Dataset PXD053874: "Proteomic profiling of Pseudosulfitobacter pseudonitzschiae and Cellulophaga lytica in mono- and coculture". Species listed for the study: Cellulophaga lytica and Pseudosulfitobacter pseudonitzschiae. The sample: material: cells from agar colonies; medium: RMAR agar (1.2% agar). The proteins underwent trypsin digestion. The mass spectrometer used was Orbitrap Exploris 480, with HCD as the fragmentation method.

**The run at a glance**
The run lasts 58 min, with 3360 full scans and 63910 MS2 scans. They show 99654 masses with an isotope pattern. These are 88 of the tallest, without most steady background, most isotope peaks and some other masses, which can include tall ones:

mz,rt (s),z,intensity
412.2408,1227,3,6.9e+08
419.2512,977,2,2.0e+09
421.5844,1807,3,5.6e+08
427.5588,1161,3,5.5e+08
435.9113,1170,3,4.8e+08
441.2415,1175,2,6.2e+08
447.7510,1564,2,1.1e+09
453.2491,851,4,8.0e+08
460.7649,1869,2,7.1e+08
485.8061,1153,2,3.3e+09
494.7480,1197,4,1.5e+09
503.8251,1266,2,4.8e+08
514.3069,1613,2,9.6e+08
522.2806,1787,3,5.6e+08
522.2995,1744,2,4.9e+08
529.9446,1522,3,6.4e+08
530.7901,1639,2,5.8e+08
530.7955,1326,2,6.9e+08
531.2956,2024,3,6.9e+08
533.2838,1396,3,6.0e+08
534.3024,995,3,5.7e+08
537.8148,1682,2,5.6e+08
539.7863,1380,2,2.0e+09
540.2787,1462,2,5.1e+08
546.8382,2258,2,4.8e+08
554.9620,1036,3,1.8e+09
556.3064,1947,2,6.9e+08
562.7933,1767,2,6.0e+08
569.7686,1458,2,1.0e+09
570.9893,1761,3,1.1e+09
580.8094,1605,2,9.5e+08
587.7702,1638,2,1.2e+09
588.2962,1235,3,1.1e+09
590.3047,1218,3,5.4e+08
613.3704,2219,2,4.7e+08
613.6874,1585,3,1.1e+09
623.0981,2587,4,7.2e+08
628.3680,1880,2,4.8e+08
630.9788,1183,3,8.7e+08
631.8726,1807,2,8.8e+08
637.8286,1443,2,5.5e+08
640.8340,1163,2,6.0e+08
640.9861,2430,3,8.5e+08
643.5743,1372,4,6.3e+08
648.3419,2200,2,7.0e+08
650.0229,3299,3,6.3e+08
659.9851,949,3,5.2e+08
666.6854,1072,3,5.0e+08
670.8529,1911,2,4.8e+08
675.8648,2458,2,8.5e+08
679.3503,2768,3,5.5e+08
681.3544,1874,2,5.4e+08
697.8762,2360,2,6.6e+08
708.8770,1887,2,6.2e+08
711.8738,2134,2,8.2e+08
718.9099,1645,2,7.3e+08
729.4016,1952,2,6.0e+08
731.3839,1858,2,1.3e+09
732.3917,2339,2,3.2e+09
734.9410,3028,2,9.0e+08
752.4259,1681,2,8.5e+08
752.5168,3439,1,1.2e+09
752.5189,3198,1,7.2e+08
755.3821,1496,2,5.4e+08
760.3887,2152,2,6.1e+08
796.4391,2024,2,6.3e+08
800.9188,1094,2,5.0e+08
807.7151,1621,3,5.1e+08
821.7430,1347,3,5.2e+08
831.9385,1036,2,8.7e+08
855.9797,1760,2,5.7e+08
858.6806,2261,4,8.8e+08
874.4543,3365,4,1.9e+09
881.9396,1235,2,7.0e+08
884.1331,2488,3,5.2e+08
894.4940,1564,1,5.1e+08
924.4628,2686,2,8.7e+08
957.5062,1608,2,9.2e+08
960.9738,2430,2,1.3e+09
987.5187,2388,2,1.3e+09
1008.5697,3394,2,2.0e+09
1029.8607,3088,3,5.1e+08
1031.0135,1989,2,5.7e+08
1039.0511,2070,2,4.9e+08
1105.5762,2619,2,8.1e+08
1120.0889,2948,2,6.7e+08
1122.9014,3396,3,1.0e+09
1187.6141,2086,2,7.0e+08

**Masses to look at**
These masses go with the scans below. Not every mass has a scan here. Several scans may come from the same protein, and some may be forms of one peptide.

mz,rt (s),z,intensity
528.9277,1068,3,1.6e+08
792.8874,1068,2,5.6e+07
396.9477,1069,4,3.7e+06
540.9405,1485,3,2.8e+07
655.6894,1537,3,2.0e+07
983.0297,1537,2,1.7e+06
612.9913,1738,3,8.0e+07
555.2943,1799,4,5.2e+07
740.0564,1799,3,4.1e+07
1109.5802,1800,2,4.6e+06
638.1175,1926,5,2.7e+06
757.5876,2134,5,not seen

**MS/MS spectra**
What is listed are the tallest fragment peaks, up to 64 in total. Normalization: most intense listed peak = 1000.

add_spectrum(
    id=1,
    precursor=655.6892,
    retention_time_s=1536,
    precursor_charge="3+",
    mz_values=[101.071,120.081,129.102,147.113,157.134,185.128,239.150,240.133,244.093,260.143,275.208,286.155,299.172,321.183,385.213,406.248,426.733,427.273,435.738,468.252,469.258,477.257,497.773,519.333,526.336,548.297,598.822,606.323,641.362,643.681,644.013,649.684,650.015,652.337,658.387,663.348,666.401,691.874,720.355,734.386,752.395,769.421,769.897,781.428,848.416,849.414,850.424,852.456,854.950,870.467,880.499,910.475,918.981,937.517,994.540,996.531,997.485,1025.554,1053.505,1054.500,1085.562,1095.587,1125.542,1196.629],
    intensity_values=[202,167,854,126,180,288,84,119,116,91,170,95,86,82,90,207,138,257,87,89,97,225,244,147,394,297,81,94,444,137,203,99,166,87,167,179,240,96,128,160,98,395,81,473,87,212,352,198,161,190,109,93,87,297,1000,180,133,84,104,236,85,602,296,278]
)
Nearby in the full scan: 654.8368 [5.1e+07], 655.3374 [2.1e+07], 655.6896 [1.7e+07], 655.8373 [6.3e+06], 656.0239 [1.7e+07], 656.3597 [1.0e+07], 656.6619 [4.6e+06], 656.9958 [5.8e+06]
Peaks accounted for: imm Q at 101.071; b2-H2O++ at 120.081; y1-H2O at 129.102; y1 at 147.113; b2-H2O at 239.150; b2-NH3 at 240.133; int DQ at 244.093; int MK at 260.143; y2 at 275.208; int QAV at 299.172; b6++ at 321.183; b7++ at 385.213; y3 at 406.248; b8-H2O++ at 426.733; b8++ at 435.738; y8++ at 469.258; b9-H2O++ at 477.257; y9++ at 497.773; y4 at 519.333; b5 at 526.336; y10++ at 548.297; y11++ at 598.822; b6 at 641.362; precursor-H2O+++ at 649.684; precursor-NH3+++ at 650.015; y5 at 666.401; b7-NH3 at 752.395; b7 at 769.421; y14++ at 769.897; y6 at 781.428; b8-H2O at 852.456; y16++ at 854.950; b8 at 870.467; y7 at 880.499; y17-NH3++ at 910.475; y17++ at 918.981; y8 at 937.517; y9 at 994.540; b11 at 1085.562; y10 at 1095.587; y11 at 1196.629
Best candidate: KQAVVDQTTGGVDFLMKK (almost certain)

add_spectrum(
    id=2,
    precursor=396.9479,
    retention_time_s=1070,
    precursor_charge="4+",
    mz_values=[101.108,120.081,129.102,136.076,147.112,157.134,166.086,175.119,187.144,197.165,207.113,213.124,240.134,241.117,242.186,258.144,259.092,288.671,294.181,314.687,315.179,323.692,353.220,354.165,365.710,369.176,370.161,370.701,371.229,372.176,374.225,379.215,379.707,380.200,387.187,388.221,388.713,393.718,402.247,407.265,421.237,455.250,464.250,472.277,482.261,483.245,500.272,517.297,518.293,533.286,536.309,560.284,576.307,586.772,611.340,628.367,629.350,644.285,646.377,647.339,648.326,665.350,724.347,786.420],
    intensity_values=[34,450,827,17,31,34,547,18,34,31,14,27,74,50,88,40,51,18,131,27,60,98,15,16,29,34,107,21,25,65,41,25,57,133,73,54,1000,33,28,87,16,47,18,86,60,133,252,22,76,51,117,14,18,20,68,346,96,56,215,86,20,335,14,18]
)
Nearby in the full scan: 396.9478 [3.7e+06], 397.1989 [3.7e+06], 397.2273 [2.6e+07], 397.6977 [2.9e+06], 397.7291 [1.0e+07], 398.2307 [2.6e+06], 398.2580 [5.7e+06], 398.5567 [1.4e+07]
Peaks accounted for: imm K at 101.108; y1-H2O at 129.102; imm Y at 136.076; y1 at 147.112; a2 at 157.134; y6-NH3++ at 354.165; a5 at 472.277; b5-H2O at 482.261; b5 at 500.272; y10++ at 586.772; y11++ at 644.285; y6 at 724.347
Best candidate: ALLDSSHHYEDAVK (highly likely)

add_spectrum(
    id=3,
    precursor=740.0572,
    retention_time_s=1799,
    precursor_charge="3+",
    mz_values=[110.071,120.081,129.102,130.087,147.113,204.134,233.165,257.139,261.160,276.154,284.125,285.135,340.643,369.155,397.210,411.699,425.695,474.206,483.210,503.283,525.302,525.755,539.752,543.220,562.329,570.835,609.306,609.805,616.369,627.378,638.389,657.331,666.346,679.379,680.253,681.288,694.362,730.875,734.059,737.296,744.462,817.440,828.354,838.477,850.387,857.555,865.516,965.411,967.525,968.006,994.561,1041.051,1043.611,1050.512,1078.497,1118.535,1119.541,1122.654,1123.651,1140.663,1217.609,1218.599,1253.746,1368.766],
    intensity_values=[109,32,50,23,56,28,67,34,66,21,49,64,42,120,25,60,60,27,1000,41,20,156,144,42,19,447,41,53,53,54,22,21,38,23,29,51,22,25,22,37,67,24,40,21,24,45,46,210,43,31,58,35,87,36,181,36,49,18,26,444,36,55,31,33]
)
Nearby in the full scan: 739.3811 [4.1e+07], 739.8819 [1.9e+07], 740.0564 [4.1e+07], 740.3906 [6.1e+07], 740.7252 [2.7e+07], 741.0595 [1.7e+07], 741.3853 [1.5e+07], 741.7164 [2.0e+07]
Peaks accounted for: imm H at 110.071; imm F at 120.081; y1-H2O at 129.102; y1-NH3 at 130.087; y1 at 147.113; a2 at 257.139; y2 at 276.154; int PGE at 284.125; b2 at 285.135; b5++ at 340.643; b6++ at 369.155; int IPGE at 397.210; b7++ at 425.695; b8-H2O++ at 474.206; b8++ at 483.210; y4 at 503.283; int PGEIK at 525.302; b9++ at 539.752; b4 at 543.220; y10++ at 570.835; y5 at 616.369; y11++ at 627.378; int PGEIKI at 638.389; precursor-H2O+++ at 734.059; b6 at 737.296; y6 at 744.462; y15++ at 838.477; b7 at 850.387; b8 at 965.411; y17++ at 967.525; y18++ at 1041.051; y9 at 1043.611; b9 at 1078.497; y10-H2O at 1122.654; y10 at 1140.663; y11 at 1253.746; y12 at 1368.766
Best candidate: HFEEHGIDIPGEIKINLEK (almost certain)

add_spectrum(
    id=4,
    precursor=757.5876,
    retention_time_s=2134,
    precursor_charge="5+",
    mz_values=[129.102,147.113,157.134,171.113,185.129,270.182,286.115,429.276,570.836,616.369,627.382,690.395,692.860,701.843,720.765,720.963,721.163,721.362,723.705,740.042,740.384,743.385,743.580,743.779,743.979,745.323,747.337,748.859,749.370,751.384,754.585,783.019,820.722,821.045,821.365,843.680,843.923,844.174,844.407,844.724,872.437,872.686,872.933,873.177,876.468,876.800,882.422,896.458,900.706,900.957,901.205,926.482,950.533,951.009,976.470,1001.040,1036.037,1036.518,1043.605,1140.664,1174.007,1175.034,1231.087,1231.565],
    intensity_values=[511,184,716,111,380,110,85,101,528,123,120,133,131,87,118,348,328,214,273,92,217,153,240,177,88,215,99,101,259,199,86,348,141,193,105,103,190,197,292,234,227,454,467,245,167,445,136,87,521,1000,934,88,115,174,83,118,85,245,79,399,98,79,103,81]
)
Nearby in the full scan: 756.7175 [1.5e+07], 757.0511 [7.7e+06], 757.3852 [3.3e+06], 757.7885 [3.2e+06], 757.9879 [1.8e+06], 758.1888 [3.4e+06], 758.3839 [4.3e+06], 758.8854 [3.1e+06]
Against scan 3, this peptide measures about 1565.75 Da heavier. The peaks in common include scan 3's y1, y5, y9, y10, y10++ and y11++.
Peaks accounted for: y1-H2O at 129.102; y1 at 147.113; a2 at 157.134; b2 at 185.129; y7++ at 429.276; y10++ at 570.836; y5 at 616.369; y11++ at 627.382; y31^5 at 720.765; y31^5 iso1 at 720.963; y31^5 iso2 at 721.163; y31^5 iso3 at 721.362; y19+++ at 740.042; b22+++ at 844.407; b26+++ at 976.470; y9 at 1043.605; y10 at 1140.664
Best candidate: ALLDSSHHYEDAVKHFEEHGIDIPGEIKINLEK (highly likely)

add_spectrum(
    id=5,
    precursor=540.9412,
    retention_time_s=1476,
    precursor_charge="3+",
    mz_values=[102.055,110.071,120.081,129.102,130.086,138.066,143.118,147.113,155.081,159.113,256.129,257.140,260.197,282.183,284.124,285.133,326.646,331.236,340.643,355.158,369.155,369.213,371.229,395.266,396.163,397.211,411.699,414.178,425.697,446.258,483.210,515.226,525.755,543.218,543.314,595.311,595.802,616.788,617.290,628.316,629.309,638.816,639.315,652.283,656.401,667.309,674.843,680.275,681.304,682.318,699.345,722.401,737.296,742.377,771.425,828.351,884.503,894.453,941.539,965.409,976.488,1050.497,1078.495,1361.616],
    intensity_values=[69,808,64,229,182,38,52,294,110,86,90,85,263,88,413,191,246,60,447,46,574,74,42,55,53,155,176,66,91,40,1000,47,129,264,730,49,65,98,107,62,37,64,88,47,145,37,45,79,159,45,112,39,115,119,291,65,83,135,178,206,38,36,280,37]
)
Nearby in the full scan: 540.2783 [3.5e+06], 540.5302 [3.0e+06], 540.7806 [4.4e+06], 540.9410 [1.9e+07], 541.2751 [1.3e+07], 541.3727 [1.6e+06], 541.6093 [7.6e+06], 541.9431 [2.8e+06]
Against scan 3, the neutral mass is about 597.35 Da lighter. Recurring here: scan 3's b5++, b6, b6++, b7++, b8, b8++, b9 and y1. Shifted by that mass, divided by the ion's charge: that scan's y9 to 446.258 (y4 here), y10 to 543.314 (y5 here), y11 to 656.401 (y6 here), y12 to 771.425 (y7 here), y18++ to 742.377 (y13++ here).
Peaks accounted for: imm E at 102.055; imm H at 110.071; imm F at 120.081; y1-H2O at 129.102; y1-NH3 at 130.086; y1 at 147.113; int PG at 155.081; a2 at 257.140; y2 at 260.197; int PGE at 284.124; b2 at 285.133; b5++ at 340.643; b6++ at 369.155; y3-H2O at 371.229; b3-H2O at 396.163; int IPGE at 397.211; b3 at 414.178; b7++ at 425.697; y4 at 446.258; b8++ at 483.210; a4 at 515.226; b4 at 543.218; y5 at 543.314; y11-H2O++ at 595.311; y11-NH3++ at 595.802; b11++ at 616.788; b11++ iso1 at 617.290; a5 at 652.283; y6 at 656.401; b5 at 680.275; b12++ at 681.304; b6 at 737.296; y13++ at 742.377; y7 at 771.425; y8 at 884.503; y9 at 941.539; b8 at 965.409; a9 at 1050.497; b9 at 1078.495; b12 at 1361.616
Best candidate: HFEEHGIDIPGEIK (almost certain)

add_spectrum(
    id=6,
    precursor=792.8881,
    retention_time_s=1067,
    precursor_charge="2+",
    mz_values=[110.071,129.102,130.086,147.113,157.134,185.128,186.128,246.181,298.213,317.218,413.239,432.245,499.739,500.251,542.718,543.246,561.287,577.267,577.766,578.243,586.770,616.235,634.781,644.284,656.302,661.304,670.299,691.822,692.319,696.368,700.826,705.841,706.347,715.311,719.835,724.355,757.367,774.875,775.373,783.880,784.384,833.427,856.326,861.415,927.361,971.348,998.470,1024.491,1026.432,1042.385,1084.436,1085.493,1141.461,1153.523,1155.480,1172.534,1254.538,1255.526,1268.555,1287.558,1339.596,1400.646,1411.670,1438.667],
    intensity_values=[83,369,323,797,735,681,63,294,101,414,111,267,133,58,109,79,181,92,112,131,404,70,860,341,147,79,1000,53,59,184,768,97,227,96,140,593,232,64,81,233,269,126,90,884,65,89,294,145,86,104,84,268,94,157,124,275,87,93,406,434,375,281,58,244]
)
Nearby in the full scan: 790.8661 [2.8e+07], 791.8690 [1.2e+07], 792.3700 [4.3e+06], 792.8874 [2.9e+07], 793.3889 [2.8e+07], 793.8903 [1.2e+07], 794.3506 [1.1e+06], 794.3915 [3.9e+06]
Same neutral mass as scan 2, in a different charge state and at about the same time. The peaks in common include that scan's y1, y10++ and y11++.
Peaks accounted for: imm H at 110.071; y1-H2O at 129.102; y1-NH3 at 130.086; y1 at 147.113; a2 at 157.134; b2 at 185.128; y2 at 246.181; b3 at 298.213; y3 at 317.218; b4 at 413.239; y4 at 432.245; y8++ at 499.739; y5 at 561.287; b10++ at 577.267; y10-H2O++ at 577.766; y10++ at 586.770; b11++ at 634.781; y11++ at 644.284; b12++ at 670.299; y12-H2O++ at 691.822; y12-H2O++ iso1 at 692.319; y12++ at 700.826; b7-H2O at 706.347; b13++ at 719.835; y13++ at 757.367; precursor-H2O++ at 783.880; precursor-H2O++ iso1 at 784.384; a8 at 833.427; b8 at 861.415; y8 at 998.470; b9 at 1024.491; y9 at 1085.493; b10 at 1153.523; y10 at 1172.534; b11 at 1268.555; y11 at 1287.558; b12 at 1339.596; y12 at 1400.646; b13 at 1438.667
Best candidate: ALLDSSHHYEDAVK (almost certain)

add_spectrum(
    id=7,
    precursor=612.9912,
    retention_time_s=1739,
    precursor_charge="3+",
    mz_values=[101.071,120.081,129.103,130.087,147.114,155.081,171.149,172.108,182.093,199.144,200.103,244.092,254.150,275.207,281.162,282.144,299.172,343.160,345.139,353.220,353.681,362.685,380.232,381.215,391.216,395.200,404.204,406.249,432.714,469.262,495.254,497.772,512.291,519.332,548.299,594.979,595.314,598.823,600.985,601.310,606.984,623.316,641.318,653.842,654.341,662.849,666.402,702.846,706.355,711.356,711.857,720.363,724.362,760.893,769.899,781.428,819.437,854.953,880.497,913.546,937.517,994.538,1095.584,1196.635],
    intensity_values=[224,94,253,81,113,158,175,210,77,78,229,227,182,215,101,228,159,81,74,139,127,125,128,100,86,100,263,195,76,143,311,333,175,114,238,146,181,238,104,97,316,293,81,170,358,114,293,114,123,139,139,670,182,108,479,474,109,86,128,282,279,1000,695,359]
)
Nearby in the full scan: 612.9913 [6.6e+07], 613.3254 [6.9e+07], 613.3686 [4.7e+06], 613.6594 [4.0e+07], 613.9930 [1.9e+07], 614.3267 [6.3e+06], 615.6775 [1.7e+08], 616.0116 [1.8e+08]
Compared with scan 1, the neutral mass is about 128.09 Da lighter. Recurring here: scan 1's y9, y9++, y10, y10++, y11, y11++, y14++ and y16++. Moved by the same mass: that scan's b7 to 641.318 (b6 here).
Peaks accounted for: a1 at 101.071; imm F at 120.081; y1-H2O at 129.103; y1-NH3 at 130.087; y1 at 147.114; int VV-CO at 171.149; a2 at 172.108; b2-H2O at 182.093; int VV at 199.144; b2 at 200.103; int DQ at 244.092; y2 at 275.207; b3-H2O at 281.162; b3-NH3 at 282.144; b3 at 299.172; int VDQ at 343.160; int DQT at 345.139; b4-H2O at 380.232; b4-NH3 at 381.215; y6++ at 391.216; y3 at 406.249; y8++ at 469.262; b5-H2O at 495.254; y9++ at 497.772; y4 at 519.332; y10++ at 548.299; y11++ at 598.823; precursor-H2O+++ at 606.984; b6-H2O at 623.316; b6 at 641.318; y12-H2O++ at 653.842; y12-NH3++ at 654.341; y12++ at 662.849; y5 at 666.402; y13-H2O++ at 711.356; y13-NH3++ at 711.857; y13++ at 720.363; b7-H2O at 724.362; y14-H2O++ at 760.893; y14++ at 769.899; y6 at 781.428; y15++ at 819.437; y16++ at 854.953; y7 at 880.497; y8 at 937.517; y9 at 994.538; y10 at 1095.584; y11 at 1196.635
Best candidate: QAVVDQTTGGVDFLMKK (almost certain)

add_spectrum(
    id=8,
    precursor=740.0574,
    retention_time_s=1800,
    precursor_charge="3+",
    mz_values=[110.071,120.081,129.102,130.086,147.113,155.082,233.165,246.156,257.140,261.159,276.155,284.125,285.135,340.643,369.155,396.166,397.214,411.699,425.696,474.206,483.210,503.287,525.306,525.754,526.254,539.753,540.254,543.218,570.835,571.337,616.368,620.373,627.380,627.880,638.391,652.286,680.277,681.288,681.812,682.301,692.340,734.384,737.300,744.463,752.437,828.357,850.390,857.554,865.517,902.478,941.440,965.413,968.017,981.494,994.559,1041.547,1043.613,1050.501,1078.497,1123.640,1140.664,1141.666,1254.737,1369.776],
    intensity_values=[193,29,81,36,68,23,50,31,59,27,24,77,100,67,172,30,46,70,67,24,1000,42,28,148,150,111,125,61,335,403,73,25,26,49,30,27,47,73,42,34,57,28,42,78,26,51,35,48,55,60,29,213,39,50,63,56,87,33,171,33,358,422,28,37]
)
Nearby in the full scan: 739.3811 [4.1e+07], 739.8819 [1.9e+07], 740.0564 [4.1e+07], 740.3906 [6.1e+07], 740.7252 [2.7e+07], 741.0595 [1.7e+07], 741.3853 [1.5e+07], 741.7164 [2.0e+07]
Same precursor as scan 3 and at about the same time. Shared peaks include scan 3's y2, y4, y5, y6, y9, y10, y10++ and y11++.
Peaks accounted for: imm H at 110.071; imm F at 120.081; y1-H2O at 129.102; y1-NH3 at 130.086; y1 at 147.113; int PG at 155.082; a2 at 257.140; y2 at 276.155; int PGE at 284.125; b2 at 285.135; b5++ at 340.643; b6++ at 369.155; b3-H2O at 396.166; b7++ at 425.696; b8-H2O++ at 474.206; b8++ at 483.210; y4 at 503.287; int PGEIK at 525.306; b9++ at 539.753; b9++ iso1 at 540.254; b4 at 543.218; y10++ at 570.835; y10++ iso1 at 571.337; y5 at 616.368; y11++ at 627.380; int PGEIKI at 638.391; a5 at 652.286; b5 at 680.277; precursor-NH3+++ at 734.384; b6 at 737.300; y6 at 744.463; b7 at 850.390; y7 at 857.554; b8 at 965.413; y9 at 1043.613; a9 at 1050.501; b9 at 1078.497; y10-NH3 at 1123.640; y10 at 1140.664; y10 iso1 at 1141.666
Best candidate: HFEEHGIDIPGEIKINLEK (almost certain)

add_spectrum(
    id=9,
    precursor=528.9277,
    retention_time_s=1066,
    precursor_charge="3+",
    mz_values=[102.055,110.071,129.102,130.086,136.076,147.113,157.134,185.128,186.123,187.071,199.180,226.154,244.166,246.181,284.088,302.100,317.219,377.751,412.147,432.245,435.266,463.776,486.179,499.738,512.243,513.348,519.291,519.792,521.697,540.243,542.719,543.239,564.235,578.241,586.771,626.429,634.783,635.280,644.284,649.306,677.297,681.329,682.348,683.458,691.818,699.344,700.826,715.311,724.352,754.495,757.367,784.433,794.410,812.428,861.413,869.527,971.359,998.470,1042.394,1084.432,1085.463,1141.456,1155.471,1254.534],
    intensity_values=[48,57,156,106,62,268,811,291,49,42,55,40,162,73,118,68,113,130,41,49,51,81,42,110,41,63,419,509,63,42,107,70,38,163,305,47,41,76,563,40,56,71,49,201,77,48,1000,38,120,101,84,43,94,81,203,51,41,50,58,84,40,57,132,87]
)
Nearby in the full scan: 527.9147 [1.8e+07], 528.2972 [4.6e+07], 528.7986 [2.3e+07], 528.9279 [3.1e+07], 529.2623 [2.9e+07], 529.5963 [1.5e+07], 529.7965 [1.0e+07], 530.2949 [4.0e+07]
Same neutral mass as scan 6, in a different charge state and at about the same time. Shared peaks include that scan's y3, y4, y8, y8++, y10++, y11++, y12++ and y13++.
Peaks accounted for: imm E at 102.055; imm H at 110.071; y1-H2O at 129.102; y1-NH3 at 130.086; imm Y at 136.076; y1 at 147.113; a2 at 157.134; b2 at 185.128; y2 at 246.181; y3 at 317.219; y4 at 432.245; y8++ at 499.738; y10++ at 586.771; b11++ at 634.783; y11-H2O++ at 635.280; y11++ at 644.284; y12-H2O++ at 691.818; y12++ at 700.826; y13++ at 757.367; b8 at 861.413; y8 at 998.470
Best candidate: ALLDSSHHYEDAVK (almost certain)
Looks chimeric with: EGDAGIRLPK, 2+, precursor 528.30. Ions: b2 at 187.071; y2 at 244.166; b3 at 302.100; y4 at 513.348; b6 at 543.239; y6 at 683.458; b7 at 699.344; y7 at 754.495; b8 at 812.428

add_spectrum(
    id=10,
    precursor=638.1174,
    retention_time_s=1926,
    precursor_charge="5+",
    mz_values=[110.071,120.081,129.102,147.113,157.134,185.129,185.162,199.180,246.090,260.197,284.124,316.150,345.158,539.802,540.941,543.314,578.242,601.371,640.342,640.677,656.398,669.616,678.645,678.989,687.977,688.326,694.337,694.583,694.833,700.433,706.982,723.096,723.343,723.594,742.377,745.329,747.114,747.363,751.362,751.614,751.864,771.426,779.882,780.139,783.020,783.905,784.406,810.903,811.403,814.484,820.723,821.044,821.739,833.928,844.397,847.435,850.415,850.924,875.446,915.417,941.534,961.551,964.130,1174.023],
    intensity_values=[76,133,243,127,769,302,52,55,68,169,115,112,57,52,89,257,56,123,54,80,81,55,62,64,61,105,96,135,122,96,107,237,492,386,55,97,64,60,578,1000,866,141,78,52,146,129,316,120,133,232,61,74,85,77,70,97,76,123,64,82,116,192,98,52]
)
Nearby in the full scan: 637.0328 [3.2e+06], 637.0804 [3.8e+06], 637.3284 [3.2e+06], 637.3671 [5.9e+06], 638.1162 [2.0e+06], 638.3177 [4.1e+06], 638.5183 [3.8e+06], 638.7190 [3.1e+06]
Compared with scan 4, this peptide measures about 597.35 Da lighter. The peaks in common include that scan's b2, b22+++ and y1. Moved by the same mass: scan 4's y10 to 543.314 (y5 here).
Peaks accounted for: imm H at 110.071; imm F at 120.081; y1-H2O at 129.102; y1 at 147.113; a2 at 157.134; b2 at 185.129; y2 at 260.197; int PGE at 284.124; int LDS at 316.150; y10++ at 539.802; y14+++ at 540.941; y5 at 543.314; y17+++ at 640.342; y17+++ iso1 at 640.677; y6 at 656.398; y13++ at 742.377; y7 at 771.426; y14++ at 810.903; y14++ iso1 at 811.403; y21+++ at 821.739; b22+++ at 844.397; y9 at 941.534
Best candidate: ALLDSSHHYEDAVKHFEEHGIDIPGEIK (highly likely)

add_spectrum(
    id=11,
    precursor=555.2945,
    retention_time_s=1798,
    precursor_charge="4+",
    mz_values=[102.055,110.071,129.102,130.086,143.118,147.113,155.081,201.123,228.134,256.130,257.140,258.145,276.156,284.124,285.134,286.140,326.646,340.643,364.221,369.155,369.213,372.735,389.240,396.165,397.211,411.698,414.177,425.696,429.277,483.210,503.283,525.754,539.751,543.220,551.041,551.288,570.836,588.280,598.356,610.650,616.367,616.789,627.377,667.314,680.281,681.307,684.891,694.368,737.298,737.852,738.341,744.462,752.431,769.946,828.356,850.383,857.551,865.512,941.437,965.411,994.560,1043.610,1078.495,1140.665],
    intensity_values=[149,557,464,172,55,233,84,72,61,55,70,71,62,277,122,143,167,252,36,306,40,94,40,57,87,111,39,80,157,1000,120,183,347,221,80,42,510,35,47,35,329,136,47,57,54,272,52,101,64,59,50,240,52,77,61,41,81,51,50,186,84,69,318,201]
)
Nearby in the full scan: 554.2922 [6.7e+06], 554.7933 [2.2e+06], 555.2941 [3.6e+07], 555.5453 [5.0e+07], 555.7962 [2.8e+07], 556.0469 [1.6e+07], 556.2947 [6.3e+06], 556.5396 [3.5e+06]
The same neutral mass as scan 3, at another charge and at about the same time. Shared peaks include scan 3's y2, y4, y5, y6, y9, y10, y10++ and y11++.
Peaks accounted for: imm E at 102.055; imm H at 110.071; y1-H2O at 129.102; y1-NH3 at 130.086; y1 at 147.113; int PG at 155.081; int IN at 228.134; a2 at 257.140; y2-H2O at 258.145; y2 at 276.156; int PGE at 284.124; b2 at 285.134; int GID at 286.140; b5++ at 340.643; y6-NH3++ at 364.221; b6++ at 369.155; y6++ at 372.735; y3 at 389.240; b3-H2O at 396.165; int IPGE at 397.211; b3 at 414.177; b7++ at 425.696; y7++ at 429.277; b8++ at 483.210; y4 at 503.283; b9++ at 539.751; b4 at 543.220; precursor-NH3++++ at 551.041; precursor-NH3++++ iso1 at 551.288; y10++ at 570.836; b10++ at 588.280; y5-H2O at 598.356; b16+++ at 610.650; y5 at 616.367; b11++ at 616.789; y11++ at 627.377; b5 at 680.281; b12++ at 681.307; y12++ at 684.891; y18+++ at 694.368; b6 at 737.298; b13++ at 737.852; y6 at 744.462; y14++ at 769.946; b7 at 850.383; y7 at 857.551; b8 at 965.411; y9 at 1043.610; b9 at 1078.495; y10 at 1140.665
Best candidate: HFEEHGIDIPGEIKINLEK (almost certain)

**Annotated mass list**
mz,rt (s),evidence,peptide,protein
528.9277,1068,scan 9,ALLDSSHHYEDAVK,Dihydrolipoyl dehydrogenase (F0RCV8)
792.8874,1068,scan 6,ALLDSSHHYEDAVK,Dihydrolipoyl dehydrogenase (F0RCV8)
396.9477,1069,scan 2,ALLDSSHHYEDAVK,Dihydrolipoyl dehydrogenase (F0RCV8)
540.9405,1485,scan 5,HFEEHGIDIPGEIK,Dihydrolipoyl dehydrogenase (F0RCV8)
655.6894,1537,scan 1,KQAVVDQTTGGVDFLMKK,Dihydrolipoyl dehydrogenase (F0RCV8)
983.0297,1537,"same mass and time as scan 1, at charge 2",KQAVVDQTTGGVDFLMKK,Dihydrolipoyl dehydrogenase (F0RCV8)
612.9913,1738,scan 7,QAVVDQTTGGVDFLMKK,Dihydrolipoyl dehydrogenase (F0RCV8)
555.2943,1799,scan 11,HFEEHGIDIPGEIKINLEK,Dihydrolipoyl dehydrogenase (F0RCV8)
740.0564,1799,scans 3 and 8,HFEEHGIDIPGEIKINLEK,Dihydrolipoyl dehydrogenase (F0RCV8)
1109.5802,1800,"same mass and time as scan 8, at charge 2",HFEEHGIDIPGEIKINLEK,Dihydrolipoyl dehydrogenase (F0RCV8)
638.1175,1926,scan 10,ALLDSSHHYEDAVKHFEEHGIDIPGEIK,Dihydrolipoyl dehydrogenase (F0RCV8)
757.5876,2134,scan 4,ALLDSSHHYEDAVKHFEEHGIDIPGEIKINLEK,Dihydrolipoyl dehydrogenase (F0RCV8)

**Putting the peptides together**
- Scans 1, 2, 3, 4, 5, 6, 7, 8, 9, 10 and 11: 7 peptides of Dihydrolipoyl dehydrogenase (Celly_3023, F0RCV8). These scans cover residues 74-106 and 111-128 of its 488 residues.